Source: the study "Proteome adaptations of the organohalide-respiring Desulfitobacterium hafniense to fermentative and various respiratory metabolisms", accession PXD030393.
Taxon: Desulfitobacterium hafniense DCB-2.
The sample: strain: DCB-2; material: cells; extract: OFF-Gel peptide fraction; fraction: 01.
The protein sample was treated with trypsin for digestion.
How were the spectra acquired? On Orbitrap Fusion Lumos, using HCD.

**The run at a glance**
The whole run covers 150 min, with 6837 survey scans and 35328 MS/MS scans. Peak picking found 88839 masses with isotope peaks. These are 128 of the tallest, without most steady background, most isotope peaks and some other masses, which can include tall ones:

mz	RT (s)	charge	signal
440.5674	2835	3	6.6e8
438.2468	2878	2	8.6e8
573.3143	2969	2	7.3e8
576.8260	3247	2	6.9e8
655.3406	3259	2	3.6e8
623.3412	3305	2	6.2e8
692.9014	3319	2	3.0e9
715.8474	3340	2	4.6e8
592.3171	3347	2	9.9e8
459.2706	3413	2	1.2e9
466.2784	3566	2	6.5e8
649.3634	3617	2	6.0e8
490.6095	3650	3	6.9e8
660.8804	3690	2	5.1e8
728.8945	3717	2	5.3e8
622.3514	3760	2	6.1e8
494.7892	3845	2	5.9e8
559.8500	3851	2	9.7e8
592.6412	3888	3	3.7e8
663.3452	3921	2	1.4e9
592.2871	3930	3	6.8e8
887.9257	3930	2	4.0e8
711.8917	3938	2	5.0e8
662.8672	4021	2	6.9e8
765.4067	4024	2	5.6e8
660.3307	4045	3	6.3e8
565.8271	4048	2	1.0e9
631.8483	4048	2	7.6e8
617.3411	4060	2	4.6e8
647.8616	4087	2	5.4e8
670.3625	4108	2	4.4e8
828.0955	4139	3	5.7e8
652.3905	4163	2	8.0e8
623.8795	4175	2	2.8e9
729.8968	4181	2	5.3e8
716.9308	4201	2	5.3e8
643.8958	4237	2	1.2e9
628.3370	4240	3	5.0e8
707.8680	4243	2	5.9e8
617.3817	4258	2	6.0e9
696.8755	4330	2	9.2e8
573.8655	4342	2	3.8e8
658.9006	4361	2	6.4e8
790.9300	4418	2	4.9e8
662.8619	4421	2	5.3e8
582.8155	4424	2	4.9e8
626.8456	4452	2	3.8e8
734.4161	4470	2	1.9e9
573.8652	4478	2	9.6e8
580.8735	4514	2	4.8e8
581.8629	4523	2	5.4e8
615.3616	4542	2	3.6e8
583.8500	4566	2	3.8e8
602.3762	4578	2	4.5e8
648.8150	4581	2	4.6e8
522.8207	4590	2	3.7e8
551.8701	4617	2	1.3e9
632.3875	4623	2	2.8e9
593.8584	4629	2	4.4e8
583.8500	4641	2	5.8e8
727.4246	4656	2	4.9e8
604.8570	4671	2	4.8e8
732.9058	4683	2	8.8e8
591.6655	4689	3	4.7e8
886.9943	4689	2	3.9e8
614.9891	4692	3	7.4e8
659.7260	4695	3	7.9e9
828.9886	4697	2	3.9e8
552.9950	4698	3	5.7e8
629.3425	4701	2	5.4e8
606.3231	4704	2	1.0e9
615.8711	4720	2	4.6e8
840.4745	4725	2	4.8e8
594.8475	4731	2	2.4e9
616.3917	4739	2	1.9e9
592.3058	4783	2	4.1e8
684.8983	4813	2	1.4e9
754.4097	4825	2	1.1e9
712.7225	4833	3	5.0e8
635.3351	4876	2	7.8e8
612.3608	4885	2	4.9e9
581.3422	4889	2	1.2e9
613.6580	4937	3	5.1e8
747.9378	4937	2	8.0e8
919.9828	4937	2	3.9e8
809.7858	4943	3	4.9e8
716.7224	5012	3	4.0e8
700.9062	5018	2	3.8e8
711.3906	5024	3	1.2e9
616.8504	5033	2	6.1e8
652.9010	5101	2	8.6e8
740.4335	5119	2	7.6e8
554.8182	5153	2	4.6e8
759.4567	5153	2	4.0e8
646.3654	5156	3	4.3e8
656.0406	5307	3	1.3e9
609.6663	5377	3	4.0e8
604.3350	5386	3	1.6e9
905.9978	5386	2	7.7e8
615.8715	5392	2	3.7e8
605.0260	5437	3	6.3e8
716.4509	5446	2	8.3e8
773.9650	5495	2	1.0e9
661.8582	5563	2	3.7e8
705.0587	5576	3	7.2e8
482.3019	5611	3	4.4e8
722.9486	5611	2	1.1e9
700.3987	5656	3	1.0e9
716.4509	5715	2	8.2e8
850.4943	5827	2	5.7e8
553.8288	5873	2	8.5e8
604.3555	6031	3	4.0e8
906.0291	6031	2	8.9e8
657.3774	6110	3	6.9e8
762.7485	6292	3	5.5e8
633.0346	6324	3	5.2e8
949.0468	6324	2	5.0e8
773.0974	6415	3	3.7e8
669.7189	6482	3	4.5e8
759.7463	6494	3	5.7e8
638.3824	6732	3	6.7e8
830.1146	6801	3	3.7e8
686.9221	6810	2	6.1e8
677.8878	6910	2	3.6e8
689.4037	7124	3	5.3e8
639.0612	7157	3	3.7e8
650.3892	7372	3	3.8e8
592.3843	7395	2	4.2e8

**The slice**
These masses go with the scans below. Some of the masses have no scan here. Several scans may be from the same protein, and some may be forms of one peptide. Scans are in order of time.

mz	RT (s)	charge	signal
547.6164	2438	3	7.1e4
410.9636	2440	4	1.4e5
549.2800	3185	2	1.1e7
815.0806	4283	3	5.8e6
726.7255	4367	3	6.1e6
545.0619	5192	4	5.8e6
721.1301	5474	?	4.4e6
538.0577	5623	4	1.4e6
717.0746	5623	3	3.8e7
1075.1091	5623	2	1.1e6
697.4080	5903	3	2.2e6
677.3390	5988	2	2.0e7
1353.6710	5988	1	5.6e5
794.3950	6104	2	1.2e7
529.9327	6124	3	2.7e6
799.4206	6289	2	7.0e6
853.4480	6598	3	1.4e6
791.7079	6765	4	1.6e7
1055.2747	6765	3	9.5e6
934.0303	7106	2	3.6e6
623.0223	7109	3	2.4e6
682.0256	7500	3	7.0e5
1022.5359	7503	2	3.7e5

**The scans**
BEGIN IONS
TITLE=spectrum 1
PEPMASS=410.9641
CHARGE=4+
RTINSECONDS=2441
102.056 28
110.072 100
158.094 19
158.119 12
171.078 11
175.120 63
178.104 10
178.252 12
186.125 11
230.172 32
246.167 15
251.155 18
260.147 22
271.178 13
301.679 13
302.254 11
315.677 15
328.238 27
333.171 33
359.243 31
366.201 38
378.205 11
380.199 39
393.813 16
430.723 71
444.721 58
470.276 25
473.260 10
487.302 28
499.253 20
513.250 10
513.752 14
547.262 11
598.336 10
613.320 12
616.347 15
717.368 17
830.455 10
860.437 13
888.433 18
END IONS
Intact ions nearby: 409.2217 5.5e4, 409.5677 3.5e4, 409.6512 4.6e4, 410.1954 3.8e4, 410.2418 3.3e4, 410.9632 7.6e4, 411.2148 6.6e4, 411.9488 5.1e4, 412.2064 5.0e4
ID: [TMT6plex]-RDEEEHEQALR
Reliability: confident, 99%
From: Rubrerythrin diiron-binding domain-containing protein (Dhaf_1750, B8FPY2)
Peak assignments:
- immonium H, 110.07
- y1, 175.12
- b5(2+), 444.72
- b4(2+), 380.20
- cleaved tag, 230.17
- y3, 359.24
- y4, 487.30
- immonium E, 102.06
- y4-17, 470.28
- y1-17, 158.09
- b5, 888.43
- b2(2+), 251.16
- y5, 616.35
- b3(2+), 315.68
- a5, 860.44
- y2-17, 271.18
- b3-17, 613.32
- y5-18, 598.34
- b6(2+), 513.25

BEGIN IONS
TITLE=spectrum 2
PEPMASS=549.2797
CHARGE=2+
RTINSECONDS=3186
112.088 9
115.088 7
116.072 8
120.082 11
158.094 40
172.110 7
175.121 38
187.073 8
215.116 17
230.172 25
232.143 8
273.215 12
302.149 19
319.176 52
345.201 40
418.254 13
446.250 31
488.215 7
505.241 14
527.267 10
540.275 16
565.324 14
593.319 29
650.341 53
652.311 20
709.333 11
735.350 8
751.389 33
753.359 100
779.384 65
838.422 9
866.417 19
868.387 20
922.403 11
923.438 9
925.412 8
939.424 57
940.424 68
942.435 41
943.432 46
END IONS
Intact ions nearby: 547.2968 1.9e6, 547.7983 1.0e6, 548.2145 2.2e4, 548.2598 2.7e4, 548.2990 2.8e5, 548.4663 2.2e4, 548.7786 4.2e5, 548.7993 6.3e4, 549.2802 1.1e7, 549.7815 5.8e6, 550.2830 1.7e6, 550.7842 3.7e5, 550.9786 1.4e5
ID: [TMT6plex]-DTFGESGR
Reliability: confident, 99%
From: Transketolase central region (Dhaf_4744, B8FYY7)
Peak assignments:
- y7, 753.36
- b5, 779.38
- b4, 650.34
- y3, 319.18
- b1, 345.20
- y1-17, 158.09
- y1, 175.12
- a5, 751.39
- b2, 446.25
- b3, 593.32
- cleaved tag, 230.17
- y6, 652.31
- y3-17, 302.15
- b6, 866.42
- y2-17, 215.12
- parent-18(2+), 540.28
- a3, 565.32
- y5, 505.24
- a2, 418.25
- immonium F, 120.08
- immonium R-17, 112.09
- a6, 838.42
- b7, 923.44
- y2, 232.14
- int. GE, 187.07
- y7-18, 735.35
- y5-17, 488.22

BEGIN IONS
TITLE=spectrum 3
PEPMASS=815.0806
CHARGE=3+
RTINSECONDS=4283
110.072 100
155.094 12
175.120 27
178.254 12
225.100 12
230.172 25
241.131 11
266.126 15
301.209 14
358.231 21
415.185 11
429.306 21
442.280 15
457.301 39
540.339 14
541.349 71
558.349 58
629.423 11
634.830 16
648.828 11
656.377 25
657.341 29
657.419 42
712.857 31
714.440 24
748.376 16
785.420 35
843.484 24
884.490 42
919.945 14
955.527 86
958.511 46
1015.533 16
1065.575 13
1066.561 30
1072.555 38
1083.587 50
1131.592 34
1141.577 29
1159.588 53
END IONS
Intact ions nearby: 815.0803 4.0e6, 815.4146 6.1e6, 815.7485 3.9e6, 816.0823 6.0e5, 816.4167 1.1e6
ID: [TMT6plex]-AGVTVGEDGGSHQAVEDVAIM[Oxidation]R
Reliability: confident, 99%
From: Transketolase central region (Dhaf_4744, B8FYY7)
Peak assignments:
- immonium H, 110.07
- y9-64, 955.53
- y5-64, 541.35
- b4, 558.35
- b11, 1159.59
- y10-64, 1083.59
- b8, 958.51
- y8-64, 884.49
- b5, 657.42
- b3, 457.30
- b10, 1072.56
- y7-64, 785.42
- a11, 1131.59
- b13(2+), 712.86
- b11-18, 1141.58
- y1, 175.12
- cleaved tag, 230.17
- y6-64, 656.38
- b6, 714.44
- b7, 843.48
- a3, 429.31
- b2, 358.23
- b14(2+), 748.38
- b9, 1015.53
- int. HQ, 266.13
- y4-64, 442.28
- b4-18, 540.34
- b17(2+), 919.95
- b1, 301.21
- int. SH, 225.10
- a5, 629.42
- int. AVED, 415.19
- b12(2+), 648.83

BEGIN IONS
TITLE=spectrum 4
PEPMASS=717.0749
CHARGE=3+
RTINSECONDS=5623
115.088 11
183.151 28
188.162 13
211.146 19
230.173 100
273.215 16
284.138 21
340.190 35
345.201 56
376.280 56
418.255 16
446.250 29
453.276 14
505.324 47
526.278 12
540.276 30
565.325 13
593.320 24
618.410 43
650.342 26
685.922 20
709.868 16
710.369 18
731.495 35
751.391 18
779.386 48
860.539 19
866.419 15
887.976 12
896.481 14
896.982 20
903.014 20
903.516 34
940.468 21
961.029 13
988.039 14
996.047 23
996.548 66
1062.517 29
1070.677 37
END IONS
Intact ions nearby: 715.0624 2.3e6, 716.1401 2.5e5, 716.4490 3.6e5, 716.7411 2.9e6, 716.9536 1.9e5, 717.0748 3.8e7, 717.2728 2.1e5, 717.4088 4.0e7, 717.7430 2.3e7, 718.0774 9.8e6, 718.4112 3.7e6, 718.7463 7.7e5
Compared with scan 2, the neutral mass is about 1051.66 Da heavier. Recurring here: scan 2's b1, b2, b3, b4, b5 and b6.
ID: [TMT6plex]-DTFGESGRPLELLEK[TMT6plex]
Reliability: confident, 99%
From: Transketolase central region (Dhaf_4744, B8FYY7)
Peak assignments:
- cleaved tag, 230.17
- b1, 345.20
- y1, 376.28
- b5, 779.39
- y2, 505.32
- y3, 618.41
- y7, 1070.68
- int. PLE, 340.19
- y4, 731.50
- y14(2+) iso1, 903.52
- b8(2+), 540.28
- b8-17, 1062.52
- b2, 446.25
- int. PL-28, 183.15
- b4, 650.34
- b3, 593.32
- y14(2+), 903.01
- y10(2+), 685.92
- int. PL, 211.15
- y5, 860.54
- a5, 751.39
- b11(2+) iso1, 710.37
- a2, 418.26
- b11(2+), 709.87
- b6, 866.42
- int. PLEL, 453.28
- a3, 565.33

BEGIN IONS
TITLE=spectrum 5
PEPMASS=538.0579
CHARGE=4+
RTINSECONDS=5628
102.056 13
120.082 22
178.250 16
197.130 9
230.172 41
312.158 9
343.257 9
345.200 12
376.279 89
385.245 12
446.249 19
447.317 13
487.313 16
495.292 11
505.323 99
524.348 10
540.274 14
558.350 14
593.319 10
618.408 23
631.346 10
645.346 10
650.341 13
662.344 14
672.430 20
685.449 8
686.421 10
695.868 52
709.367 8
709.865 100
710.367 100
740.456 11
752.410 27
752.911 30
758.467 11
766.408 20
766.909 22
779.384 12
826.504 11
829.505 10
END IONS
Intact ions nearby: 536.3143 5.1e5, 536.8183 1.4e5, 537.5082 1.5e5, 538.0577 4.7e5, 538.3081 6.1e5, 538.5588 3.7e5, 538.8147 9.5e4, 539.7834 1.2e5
Same neutral mass as scan 4, at another charge and at about the same time. The peaks in common include scan 4's b3, b4, b5, b8(2+), b11(2+), y1, y2 and y3.
ID: [TMT6plex]-DTFGESGRPLELLEK[TMT6plex]
Reliability: confident, 99%
From: Transketolase central region (Dhaf_4744, B8FYY7)
Peak assignments:
- b11(2+) iso1, 710.37
- b11(2+), 709.87
- y2, 505.32
- y1, 376.28
- cleaved tag, 230.17
- y3, 618.41
- b12(2+) iso1, 766.91
- immonium F, 120.08
- b12(2+), 766.41
- b2, 446.25
- y6(2+), 487.31
- b8(2+), 540.27
- b4, 650.34
- immonium E, 102.06
- b1, 345.20
- b5, 779.38
- b3, 593.32
- b10(2+), 645.35

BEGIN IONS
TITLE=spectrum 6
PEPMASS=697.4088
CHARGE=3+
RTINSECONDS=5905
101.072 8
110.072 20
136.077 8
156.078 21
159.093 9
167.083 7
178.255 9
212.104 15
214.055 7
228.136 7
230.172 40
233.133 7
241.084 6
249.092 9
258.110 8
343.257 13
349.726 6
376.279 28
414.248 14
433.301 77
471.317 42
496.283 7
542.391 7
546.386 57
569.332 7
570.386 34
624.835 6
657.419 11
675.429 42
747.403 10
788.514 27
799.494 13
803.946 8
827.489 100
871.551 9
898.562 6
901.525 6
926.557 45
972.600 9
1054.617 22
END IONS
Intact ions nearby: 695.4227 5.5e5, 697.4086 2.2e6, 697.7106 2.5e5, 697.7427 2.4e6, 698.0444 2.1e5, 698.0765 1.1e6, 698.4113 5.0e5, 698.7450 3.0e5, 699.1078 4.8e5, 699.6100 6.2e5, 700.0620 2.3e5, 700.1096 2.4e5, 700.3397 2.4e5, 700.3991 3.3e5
ID: [TMT6plex]-IQVQEVQTM[Oxidation]LELGK[TMT6plex]
Reliability: confident, 99%
From: Ribosomal protein L7AE family protein (Dhaf_0416, B8G1W0)
Peak assignments:
- b5, 827.49
- y2, 433.30
- y3, 546.39
- b6, 926.56
- b2, 471.32
- y4, 675.43
- cleaved tag, 230.17
- b3, 570.39
- y1, 376.28
- y5, 788.51
- b7, 1054.62
- a5, 799.49
- b1, 343.26
- y4-18, 657.42
- y7-64, 972.60
- y6-64, 871.55
- int. TM[Oxidation], 249.09
- int. QE, 258.11
- immonium Q, 101.07
- a3, 542.39
- int. QV, 228.14
- a6, 898.56

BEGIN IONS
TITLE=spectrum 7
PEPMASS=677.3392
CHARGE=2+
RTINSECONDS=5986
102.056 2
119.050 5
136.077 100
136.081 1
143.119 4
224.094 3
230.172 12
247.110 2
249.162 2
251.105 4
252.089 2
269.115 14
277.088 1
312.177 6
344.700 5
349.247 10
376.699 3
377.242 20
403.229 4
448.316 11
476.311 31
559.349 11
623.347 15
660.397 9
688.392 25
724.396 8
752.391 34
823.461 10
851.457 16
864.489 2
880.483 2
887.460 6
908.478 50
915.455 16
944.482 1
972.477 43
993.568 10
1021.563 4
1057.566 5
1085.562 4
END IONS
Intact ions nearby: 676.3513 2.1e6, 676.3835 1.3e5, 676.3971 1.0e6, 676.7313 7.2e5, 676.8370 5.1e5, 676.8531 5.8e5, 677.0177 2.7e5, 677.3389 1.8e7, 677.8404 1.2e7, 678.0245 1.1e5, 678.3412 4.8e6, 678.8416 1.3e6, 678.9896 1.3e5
ID: [TMT6plex]-FVM[Oxidation]EYGIYS
Reliability: confident, 99%
From: Uroporphyrinogen decarboxylase (URO-D) domain-containing protein (Dhaf_0721, B8FVZ9)
Peak assignments:
- immonium Y, 136.08
- b6-64, 908.48
- b6, 972.48
- b4, 752.39
- b2, 476.31
- b4-64, 688.39
- b1, 377.24
- b5-64, 851.46
- b5, 915.46
- b3, 623.35
- y2, 269.12
- cleaved tag, 230.17
- b3-64, 559.35
- a2, 448.32
- a1, 349.25
- a4, 724.40
- a5, 887.46
- a7, 1057.57
- b7-64, 1021.56
- y2-18, 251.11
- b7, 1085.56
- immonium E, 102.06
- a6, 944.48
- int. M[Oxidation]E, 277.09

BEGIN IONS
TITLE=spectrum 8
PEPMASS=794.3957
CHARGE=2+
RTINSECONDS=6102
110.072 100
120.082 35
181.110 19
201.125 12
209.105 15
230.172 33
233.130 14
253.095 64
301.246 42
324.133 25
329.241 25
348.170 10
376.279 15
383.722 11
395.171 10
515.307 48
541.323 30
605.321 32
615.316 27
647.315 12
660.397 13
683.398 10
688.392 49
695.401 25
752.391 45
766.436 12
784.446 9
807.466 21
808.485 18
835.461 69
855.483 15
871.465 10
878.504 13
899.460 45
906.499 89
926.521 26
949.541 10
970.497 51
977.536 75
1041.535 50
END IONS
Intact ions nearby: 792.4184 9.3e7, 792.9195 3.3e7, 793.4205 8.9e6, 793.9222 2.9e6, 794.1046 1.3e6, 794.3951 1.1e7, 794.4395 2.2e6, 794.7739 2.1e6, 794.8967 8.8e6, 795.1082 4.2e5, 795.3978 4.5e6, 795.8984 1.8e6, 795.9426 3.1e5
ID: [TMT6plex]-VM[Oxidation]EFFAAHDIY
Reliability: confident, 99%
From: Uroporphyrinogen decarboxylase (URO-D) domain-containing protein (Dhaf_0721, B8FVZ9)
Peak assignments:
- immonium H, 110.07
- b6-64, 906.50
- b7-64, 977.54
- b5-64, 835.46
- b6, 970.50
- b7, 1041.54
- b4-64, 688.39
- b4, 752.39
- b5, 899.46
- a1, 301.25
- immonium F, 120.08
- cleaved tag, 230.17
- b3, 605.32
- b3-64, 541.32
- b1, 329.24
- int. AHD, 324.13
- b9(2+), 647.32
- int. AAHD, 395.17
- a5, 871.47

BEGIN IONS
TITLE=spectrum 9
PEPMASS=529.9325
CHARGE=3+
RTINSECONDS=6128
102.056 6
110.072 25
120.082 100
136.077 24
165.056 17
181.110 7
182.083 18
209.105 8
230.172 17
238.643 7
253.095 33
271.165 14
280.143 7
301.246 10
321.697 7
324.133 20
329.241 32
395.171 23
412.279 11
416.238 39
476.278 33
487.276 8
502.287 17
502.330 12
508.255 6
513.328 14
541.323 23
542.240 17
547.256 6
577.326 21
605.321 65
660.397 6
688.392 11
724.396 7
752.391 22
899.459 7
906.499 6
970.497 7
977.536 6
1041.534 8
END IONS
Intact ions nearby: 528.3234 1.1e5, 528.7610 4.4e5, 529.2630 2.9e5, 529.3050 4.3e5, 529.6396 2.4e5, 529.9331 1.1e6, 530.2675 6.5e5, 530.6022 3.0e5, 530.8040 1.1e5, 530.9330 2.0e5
Same neutral mass as scan 8, at another charge and at about the same time. Shared peaks include scan 8's b1, b3, b4, b5, b6 and b7.
ID: [TMT6plex]-VM[Oxidation]EFFAAHDIY
Reliability: confident, 99%
From: Uroporphyrinogen decarboxylase (URO-D) domain-containing protein (Dhaf_0721, B8FVZ9)
Peak assignments:
- immonium F, 120.08
- b3, 605.32
- b2, 476.28
- int. HD, 253.10
- b1, 329.24
- immonium H, 110.07
- immonium Y, 136.08
- b3-64, 541.32
- int. AAHD, 395.17
- b4, 752.39
- a3, 577.33
- int. AHD, 324.13
- y1, 182.08
- cleaved tag, 230.17
- b2-64, 412.28
- b4-64, 688.39
- a1, 301.25
- b7, 1041.53
- int. AH, 209.11
- int. AAH, 280.14
- a4, 724.40
- int. AH-28, 181.11
- b5, 899.46
- b6, 970.50
- immonium E, 102.06
- b6-64, 906.50
- y4, 547.26
- b7-64, 977.54

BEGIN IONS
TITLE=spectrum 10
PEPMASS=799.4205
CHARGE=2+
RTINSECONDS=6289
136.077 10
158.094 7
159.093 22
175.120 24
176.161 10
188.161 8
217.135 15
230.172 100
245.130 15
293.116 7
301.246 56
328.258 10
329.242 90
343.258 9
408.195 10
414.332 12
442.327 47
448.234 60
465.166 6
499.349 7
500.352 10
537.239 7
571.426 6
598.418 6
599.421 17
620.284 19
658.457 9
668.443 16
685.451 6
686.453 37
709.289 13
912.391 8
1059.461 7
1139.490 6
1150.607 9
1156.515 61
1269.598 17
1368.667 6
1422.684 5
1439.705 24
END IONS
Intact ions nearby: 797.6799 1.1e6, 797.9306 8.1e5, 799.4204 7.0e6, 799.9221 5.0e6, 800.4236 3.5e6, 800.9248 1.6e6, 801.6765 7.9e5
ID: [TMT6plex]-VIPFYEGDWSR
Reliability: confident, 99%
From: Uroporphyrinogen decarboxylase (URO-D) domain-containing protein (Dhaf_0721, B8FVZ9)
Peak assignments:
- cleaved tag, 230.17
- b1, 329.24
- y9, 1156.52
- y3, 448.23
- a1, 301.25
- b2, 442.33
- b4, 686.45
- y1, 175.12
- immonium W, 159.09
- y5, 620.28
- y10, 1269.60
- b4-18, 668.44
- y2-17, 245.13
- int. PFYEGD, 709.29
- a2, 414.33
- immonium Y, 136.08
- int. PFY, 408.20
- b8, 1150.61
- a4, 658.46
- y7, 912.39
- y1-17, 158.09
- y8, 1059.46
- int. PFYE, 537.24
- int. YE, 293.12
- int. YEGD, 465.17
- y9-17, 1139.49

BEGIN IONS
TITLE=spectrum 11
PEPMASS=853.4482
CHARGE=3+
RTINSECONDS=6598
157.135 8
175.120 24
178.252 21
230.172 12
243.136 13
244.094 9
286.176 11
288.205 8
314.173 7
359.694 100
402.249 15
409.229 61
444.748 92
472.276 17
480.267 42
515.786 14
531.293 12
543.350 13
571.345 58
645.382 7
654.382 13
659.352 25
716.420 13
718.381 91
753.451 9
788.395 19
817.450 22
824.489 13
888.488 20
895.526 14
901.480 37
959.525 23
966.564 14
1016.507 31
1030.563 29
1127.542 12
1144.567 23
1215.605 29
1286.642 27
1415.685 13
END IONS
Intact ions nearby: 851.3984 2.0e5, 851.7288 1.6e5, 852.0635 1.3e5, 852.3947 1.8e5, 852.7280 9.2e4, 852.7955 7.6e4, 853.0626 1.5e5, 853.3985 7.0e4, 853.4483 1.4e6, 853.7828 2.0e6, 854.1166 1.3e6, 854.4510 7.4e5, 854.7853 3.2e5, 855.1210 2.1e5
ID: [TMT6plex]-ANGVM[Oxidation]VAAALEAAQDLEQENIR
Reliability: confident, 99%
From: Transketolase central region (Dhaf_4744, B8FYY7)
Peak assignments:
- b5, 718.38
- b4, 571.35
- y7, 901.48
- y8, 1016.51
- y10, 1215.61
- b9, 1030.56
- y11, 1286.64
- y5, 659.35
- y1, 175.12
- y9, 1144.57
- b8, 959.53
- b6, 817.45
- b7, 888.49
- y6, 788.40
- b3, 472.28
- y3, 402.25
- b9-64, 966.56
- b8-64, 895.53
- a4, 543.35
- b7-64, 824.49
- y12, 1415.69
- b5-64, 654.38
- int. LE, 243.14
- cleaved tag, 230.17
- y9-17, 1127.54
- y4, 531.29
- b6-64, 753.45
- int. QD, 244.09
- y2, 288.21
- int. ALE, 314.17

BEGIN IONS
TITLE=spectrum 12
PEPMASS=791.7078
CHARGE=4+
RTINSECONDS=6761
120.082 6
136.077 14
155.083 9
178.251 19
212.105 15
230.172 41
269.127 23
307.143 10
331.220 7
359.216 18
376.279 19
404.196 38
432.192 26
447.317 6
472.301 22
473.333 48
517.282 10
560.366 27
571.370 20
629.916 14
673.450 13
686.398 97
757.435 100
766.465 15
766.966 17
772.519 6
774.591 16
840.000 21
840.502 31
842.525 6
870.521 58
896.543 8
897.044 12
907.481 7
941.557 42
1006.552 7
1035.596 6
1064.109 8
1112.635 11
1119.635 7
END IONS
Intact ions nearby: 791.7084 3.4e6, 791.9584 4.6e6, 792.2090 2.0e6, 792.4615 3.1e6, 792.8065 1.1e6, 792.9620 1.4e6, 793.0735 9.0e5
ID: [TMT6plex]-ELVDALAPGGGYIFGTDK[TMT6plex]EVISPK[TMT6plex]
Reliability: confident, 99%
From: Uroporphyrinogen decarboxylase (URO-D) domain-containing protein (Dhaf_0721, B8FVZ9)
Peak assignments:
- b5, 757.44
- b4, 686.40
- b6, 870.52
- y2, 473.33
- b7, 941.56
- cleaved tag, 230.17
- y11(2+) iso1, 840.50
- y3, 560.37
- int. PGGGY, 432.19
- int. PGGG, 269.13
- b2, 472.30
- y11(2+), 840.00
- b3, 571.37
- y1, 376.28
- b1, 359.22
- y10(2+) iso1, 766.97
- int. PGG, 212.11
- y10(2+), 766.47
- immonium Y, 136.08
- y7(2+), 629.92
- y4, 673.45
- y12(2+) iso1, 897.04
- int. PG, 155.08
- y12(2+), 896.54
- a1, 331.22
- immonium F, 120.08
- a6, 842.53
- y5, 772.52

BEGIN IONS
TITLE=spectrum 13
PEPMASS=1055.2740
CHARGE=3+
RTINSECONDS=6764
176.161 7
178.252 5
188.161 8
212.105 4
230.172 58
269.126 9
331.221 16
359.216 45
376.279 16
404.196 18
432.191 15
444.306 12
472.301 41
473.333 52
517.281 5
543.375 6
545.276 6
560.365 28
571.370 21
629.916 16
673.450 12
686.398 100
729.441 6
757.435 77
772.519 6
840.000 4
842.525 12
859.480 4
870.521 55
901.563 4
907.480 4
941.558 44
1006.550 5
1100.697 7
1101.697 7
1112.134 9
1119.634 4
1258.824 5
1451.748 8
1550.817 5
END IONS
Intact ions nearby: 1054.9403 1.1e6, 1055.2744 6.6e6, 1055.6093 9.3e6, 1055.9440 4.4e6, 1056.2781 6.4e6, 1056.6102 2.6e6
The same neutral mass as scan 12, in a different charge state and at about the same time. Shared peaks include scan 12's b7, y1, y2, y3, y4, y5, y7(2+) and y11(2+).
ID: [TMT6plex]-ELVDALAPGGGYIFGTDK[TMT6plex]EVISPK[TMT6plex]
Reliability: confident, 99%
From: Uroporphyrinogen decarboxylase (URO-D) domain-containing protein (Dhaf_0721, B8FVZ9)
Peak assignments:
- b4, 686.40
- b5, 757.44
- cleaved tag, 230.17
- b6, 870.52
- y2, 473.33
- b1, 359.22
- b7, 941.56
- b2, 472.30
- y3, 560.37
- b3, 571.37
- y1, 376.28
- y7(2+), 629.92
- a1, 331.22
- int. PGGGY, 432.19
- a2, 444.31
- y4, 673.45
- a6, 842.53
- y17(2+), 1112.13
- int. PGGG, 269.13
- y5, 772.52
- a3, 543.38
- int. PGGGYI, 545.28
- y9-17(2+), 729.44
- y7, 1258.82
- y11(2+), 840.00
- int. PGG, 212.11
- y6, 901.56

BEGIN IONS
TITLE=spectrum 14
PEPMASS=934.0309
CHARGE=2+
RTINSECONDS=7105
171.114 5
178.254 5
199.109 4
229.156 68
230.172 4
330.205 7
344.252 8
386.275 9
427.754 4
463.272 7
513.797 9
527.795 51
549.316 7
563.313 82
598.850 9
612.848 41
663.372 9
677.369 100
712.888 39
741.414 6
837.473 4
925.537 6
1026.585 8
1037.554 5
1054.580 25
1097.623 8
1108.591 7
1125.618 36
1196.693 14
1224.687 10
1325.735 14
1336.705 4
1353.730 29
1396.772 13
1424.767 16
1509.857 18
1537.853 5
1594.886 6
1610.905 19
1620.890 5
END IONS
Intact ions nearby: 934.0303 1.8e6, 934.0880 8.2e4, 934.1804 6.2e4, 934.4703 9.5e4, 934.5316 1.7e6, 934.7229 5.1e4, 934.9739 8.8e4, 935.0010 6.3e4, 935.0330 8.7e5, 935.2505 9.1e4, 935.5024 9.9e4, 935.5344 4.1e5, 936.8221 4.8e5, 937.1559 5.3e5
ID: [TMT6plex]-RPEELAEAVEALTPL
Reliability: confident, 99%
From: Uroporphyrinogen decarboxylase (URO-D) domain-containing protein (Dhaf_0721, B8FVZ9)
Peak assignments:
- b10(2+), 677.37
- b8(2+), 563.31
- y2, 229.16
- b7(2+), 527.80
- b9(2+), 612.85
- b11(2+), 712.89
- b8, 1125.62
- b10, 1353.73
- b7, 1054.58
- a12, 1509.86
- b11, 1424.77
- a10, 1325.74
- a9, 1196.69
- a11, 1396.77
- b9, 1224.69
- b1, 386.28
- a8, 1097.62
- a7, 1026.59
- y3, 330.21
- b8-17, 1108.59
- b6, 925.54
- b4, 741.41
- b12, 1537.85
- int. AV, 171.11
- b13-18, 1620.89
- b7-17, 1037.55
- b5-17, 837.47
- cleaved tag, 230.17
- b10-17, 1336.71
- int. TP, 199.11

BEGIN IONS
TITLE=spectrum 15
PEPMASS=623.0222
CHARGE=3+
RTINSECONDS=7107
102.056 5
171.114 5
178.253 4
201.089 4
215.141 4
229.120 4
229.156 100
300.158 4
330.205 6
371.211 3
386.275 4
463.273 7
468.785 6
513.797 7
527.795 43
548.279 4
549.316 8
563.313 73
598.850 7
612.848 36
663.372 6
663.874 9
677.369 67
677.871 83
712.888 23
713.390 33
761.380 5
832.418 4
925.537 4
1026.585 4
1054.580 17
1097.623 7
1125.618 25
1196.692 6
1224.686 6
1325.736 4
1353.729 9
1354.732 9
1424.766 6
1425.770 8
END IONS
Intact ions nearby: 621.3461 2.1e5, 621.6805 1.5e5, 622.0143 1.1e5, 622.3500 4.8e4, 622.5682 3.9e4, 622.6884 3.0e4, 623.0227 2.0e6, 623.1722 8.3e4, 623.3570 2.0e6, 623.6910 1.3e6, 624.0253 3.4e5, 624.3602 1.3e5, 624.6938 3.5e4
The same neutral mass as scan 14, in a different charge state and at about the same time. Recurring here: scan 14's b9, b9(2+), b10, b10(2+), b11, b11(2+), y2 and y3.
ID: [TMT6plex]-RPEELAEAVEALTPL
Reliability: confident, 99%
From: Uroporphyrinogen decarboxylase (URO-D) domain-containing protein (Dhaf_0721, B8FVZ9)
Peak assignments:
- y2, 229.16
- b10(2+) iso1, 677.87
- b8(2+), 563.31
- b10(2+), 677.37
- b7(2+), 527.80
- b9(2+), 612.85
- b11(2+) iso1, 713.39
- b8, 1125.62
- b11(2+), 712.89
- b7, 1054.58
- b10 iso1, 1354.73
- b10, 1353.73
- b11 iso1, 1425.77
- b6(2+), 463.27
- a8, 1097.62
- b9, 1224.69
- b11, 1424.77
- a9, 1196.69
- y3, 330.21
- immonium E, 102.06
- int. AV, 171.11
- int. AE, 201.09
- a7, 1026.59
- b6, 925.54
- int. LT, 215.14
- a10, 1325.74
- b1, 386.28
- int. VE, 229.12
- int. EAV, 300.16
- b4(2+), 371.21

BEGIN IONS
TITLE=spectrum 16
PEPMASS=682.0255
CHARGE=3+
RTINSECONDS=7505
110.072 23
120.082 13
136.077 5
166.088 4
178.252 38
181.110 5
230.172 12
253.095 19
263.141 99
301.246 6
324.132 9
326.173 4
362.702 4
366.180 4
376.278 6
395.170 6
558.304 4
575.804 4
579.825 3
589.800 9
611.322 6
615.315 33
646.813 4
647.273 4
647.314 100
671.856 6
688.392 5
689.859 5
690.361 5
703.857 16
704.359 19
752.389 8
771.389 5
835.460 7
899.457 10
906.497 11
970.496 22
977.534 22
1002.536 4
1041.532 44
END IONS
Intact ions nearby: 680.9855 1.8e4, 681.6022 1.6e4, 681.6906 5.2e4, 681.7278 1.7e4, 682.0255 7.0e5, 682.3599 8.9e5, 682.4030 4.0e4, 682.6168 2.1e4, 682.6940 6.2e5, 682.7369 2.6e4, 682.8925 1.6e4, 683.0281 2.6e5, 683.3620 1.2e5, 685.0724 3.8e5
Against scan 8, this peptide measures about 456.28 Da heavier. Recurring here: scan 8's b4, b5, b6, b7 and b9(2+).
ID: [TMT6plex]-VM[Oxidation]EFFAAHDIYVIPF
Reliability: confident, 99%
From: Uroporphyrinogen decarboxylase (URO-D) domain-containing protein (Dhaf_0721, B8FVZ9)
Peak assignments:
- b9(2+), 647.31
- y2, 263.14
- b7, 1041.53
- immonium H, 110.07
- b7-64, 977.53
- b6, 970.50
- int. HD, 253.10
- b10(2+) iso1, 704.36
- b10(2+), 703.86
- immonium F, 120.08
- cleaved tag, 230.17
- b6-64, 906.50
- b5, 899.46
- b8(2+), 589.80
- int. AHD, 324.13
- b4, 752.39
- b5-64, 835.46
- int. AAHD, 395.17
- a1, 301.25
- immonium Y, 136.08
- b4-64, 688.39
- int. FFA, 366.18
- y1, 166.09

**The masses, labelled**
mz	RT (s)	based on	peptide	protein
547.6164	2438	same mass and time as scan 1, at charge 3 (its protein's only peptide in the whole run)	[TMT6plex]-RDEEEHEQALR	Rubrerythrin diiron-binding domain-containing protein (B8FPY2) (rests on one peptide)
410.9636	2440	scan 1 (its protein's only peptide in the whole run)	[TMT6plex]-RDEEEHEQALR	Rubrerythrin diiron-binding domain-containing protein (B8FPY2) (rests on one peptide)
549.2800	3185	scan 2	[TMT6plex]-DTFGESGR	Transketolase central region (B8FYY7)
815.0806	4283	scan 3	[TMT6plex]-AGVTVGEDGGSHQAVEDVAIM[Oxidation]R	Transketolase central region (B8FYY7)
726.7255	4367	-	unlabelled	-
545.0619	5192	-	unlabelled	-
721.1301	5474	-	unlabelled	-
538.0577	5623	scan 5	[TMT6plex]-DTFGESGRPLELLEK[TMT6plex]	Transketolase central region (B8FYY7)
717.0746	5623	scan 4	[TMT6plex]-DTFGESGRPLELLEK[TMT6plex]	Transketolase central region (B8FYY7)
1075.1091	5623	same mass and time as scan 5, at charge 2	[TMT6plex]-DTFGESGRPLELLEK[TMT6plex]	Transketolase central region (B8FYY7)
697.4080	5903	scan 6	[TMT6plex]-IQVQEVQTM[Oxidation]LELGK[TMT6plex]	Ribosomal protein L7AE family protein (B8G1W0)
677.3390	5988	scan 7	[TMT6plex]-FVM[Oxidation]EYGIYS	Uroporphyrinogen decarboxylase (URO-D) domain-containing protein (B8FVZ9)
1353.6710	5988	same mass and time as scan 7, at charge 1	[TMT6plex]-FVM[Oxidation]EYGIYS	Uroporphyrinogen decarboxylase (URO-D) domain-containing protein (B8FVZ9)
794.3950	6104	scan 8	[TMT6plex]-VM[Oxidation]EFFAAHDIY	Uroporphyrinogen decarboxylase (URO-D) domain-containing protein (B8FVZ9)
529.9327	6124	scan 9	[TMT6plex]-VM[Oxidation]EFFAAHDIY	Uroporphyrinogen decarboxylase (URO-D) domain-containing protein (B8FVZ9)
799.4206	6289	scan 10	[TMT6plex]-VIPFYEGDWSR	Uroporphyrinogen decarboxylase (URO-D) domain-containing protein (B8FVZ9)
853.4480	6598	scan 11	[TMT6plex]-ANGVM[Oxidation]VAAALEAAQDLEQENIR	Transketolase central region (B8FYY7)
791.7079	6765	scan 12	[TMT6plex]-ELVDALAPGGGYIFGTDK[TMT6plex]EVISPK[TMT6plex]	Uroporphyrinogen decarboxylase (URO-D) domain-containing protein (B8FVZ9)
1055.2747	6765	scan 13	[TMT6plex]-ELVDALAPGGGYIFGTDK[TMT6plex]EVISPK[TMT6plex]	Uroporphyrinogen decarboxylase (URO-D) domain-containing protein (B8FVZ9)
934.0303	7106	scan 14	[TMT6plex]-RPEELAEAVEALTPL	Uroporphyrinogen decarboxylase (URO-D) domain-containing protein (B8FVZ9)
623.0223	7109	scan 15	[TMT6plex]-RPEELAEAVEALTPL	Uroporphyrinogen decarboxylase (URO-D) domain-containing protein (B8FVZ9)
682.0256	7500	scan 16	[TMT6plex]-VM[Oxidation]EFFAAHDIYVIPF	Uroporphyrinogen decarboxylase (URO-D) domain-containing protein (B8FVZ9)
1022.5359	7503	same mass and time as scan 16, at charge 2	[TMT6plex]-VM[Oxidation]EFFAAHDIYVIPF	Uroporphyrinogen decarboxylase (URO-D) domain-containing protein (B8FVZ9)

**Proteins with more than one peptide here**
- Scans 2, 3, 4, 5 and 11: 4 peptides of Transketolase central region (Dhaf_4744, B8FYY7). These scans cover residues 107-128, 195-216 and 278-292 of its 311 residues.
- Scans 7, 8, 9, 10, 12, 13, 14, 15 and 16: 6 peptides of Uroporphyrinogen decarboxylase (URO-D) domain-containing protein (Dhaf_0721, B8FVZ9). These scans cover residues 207-221, 268-289, 347-370 and 383-391 of its 391 residues.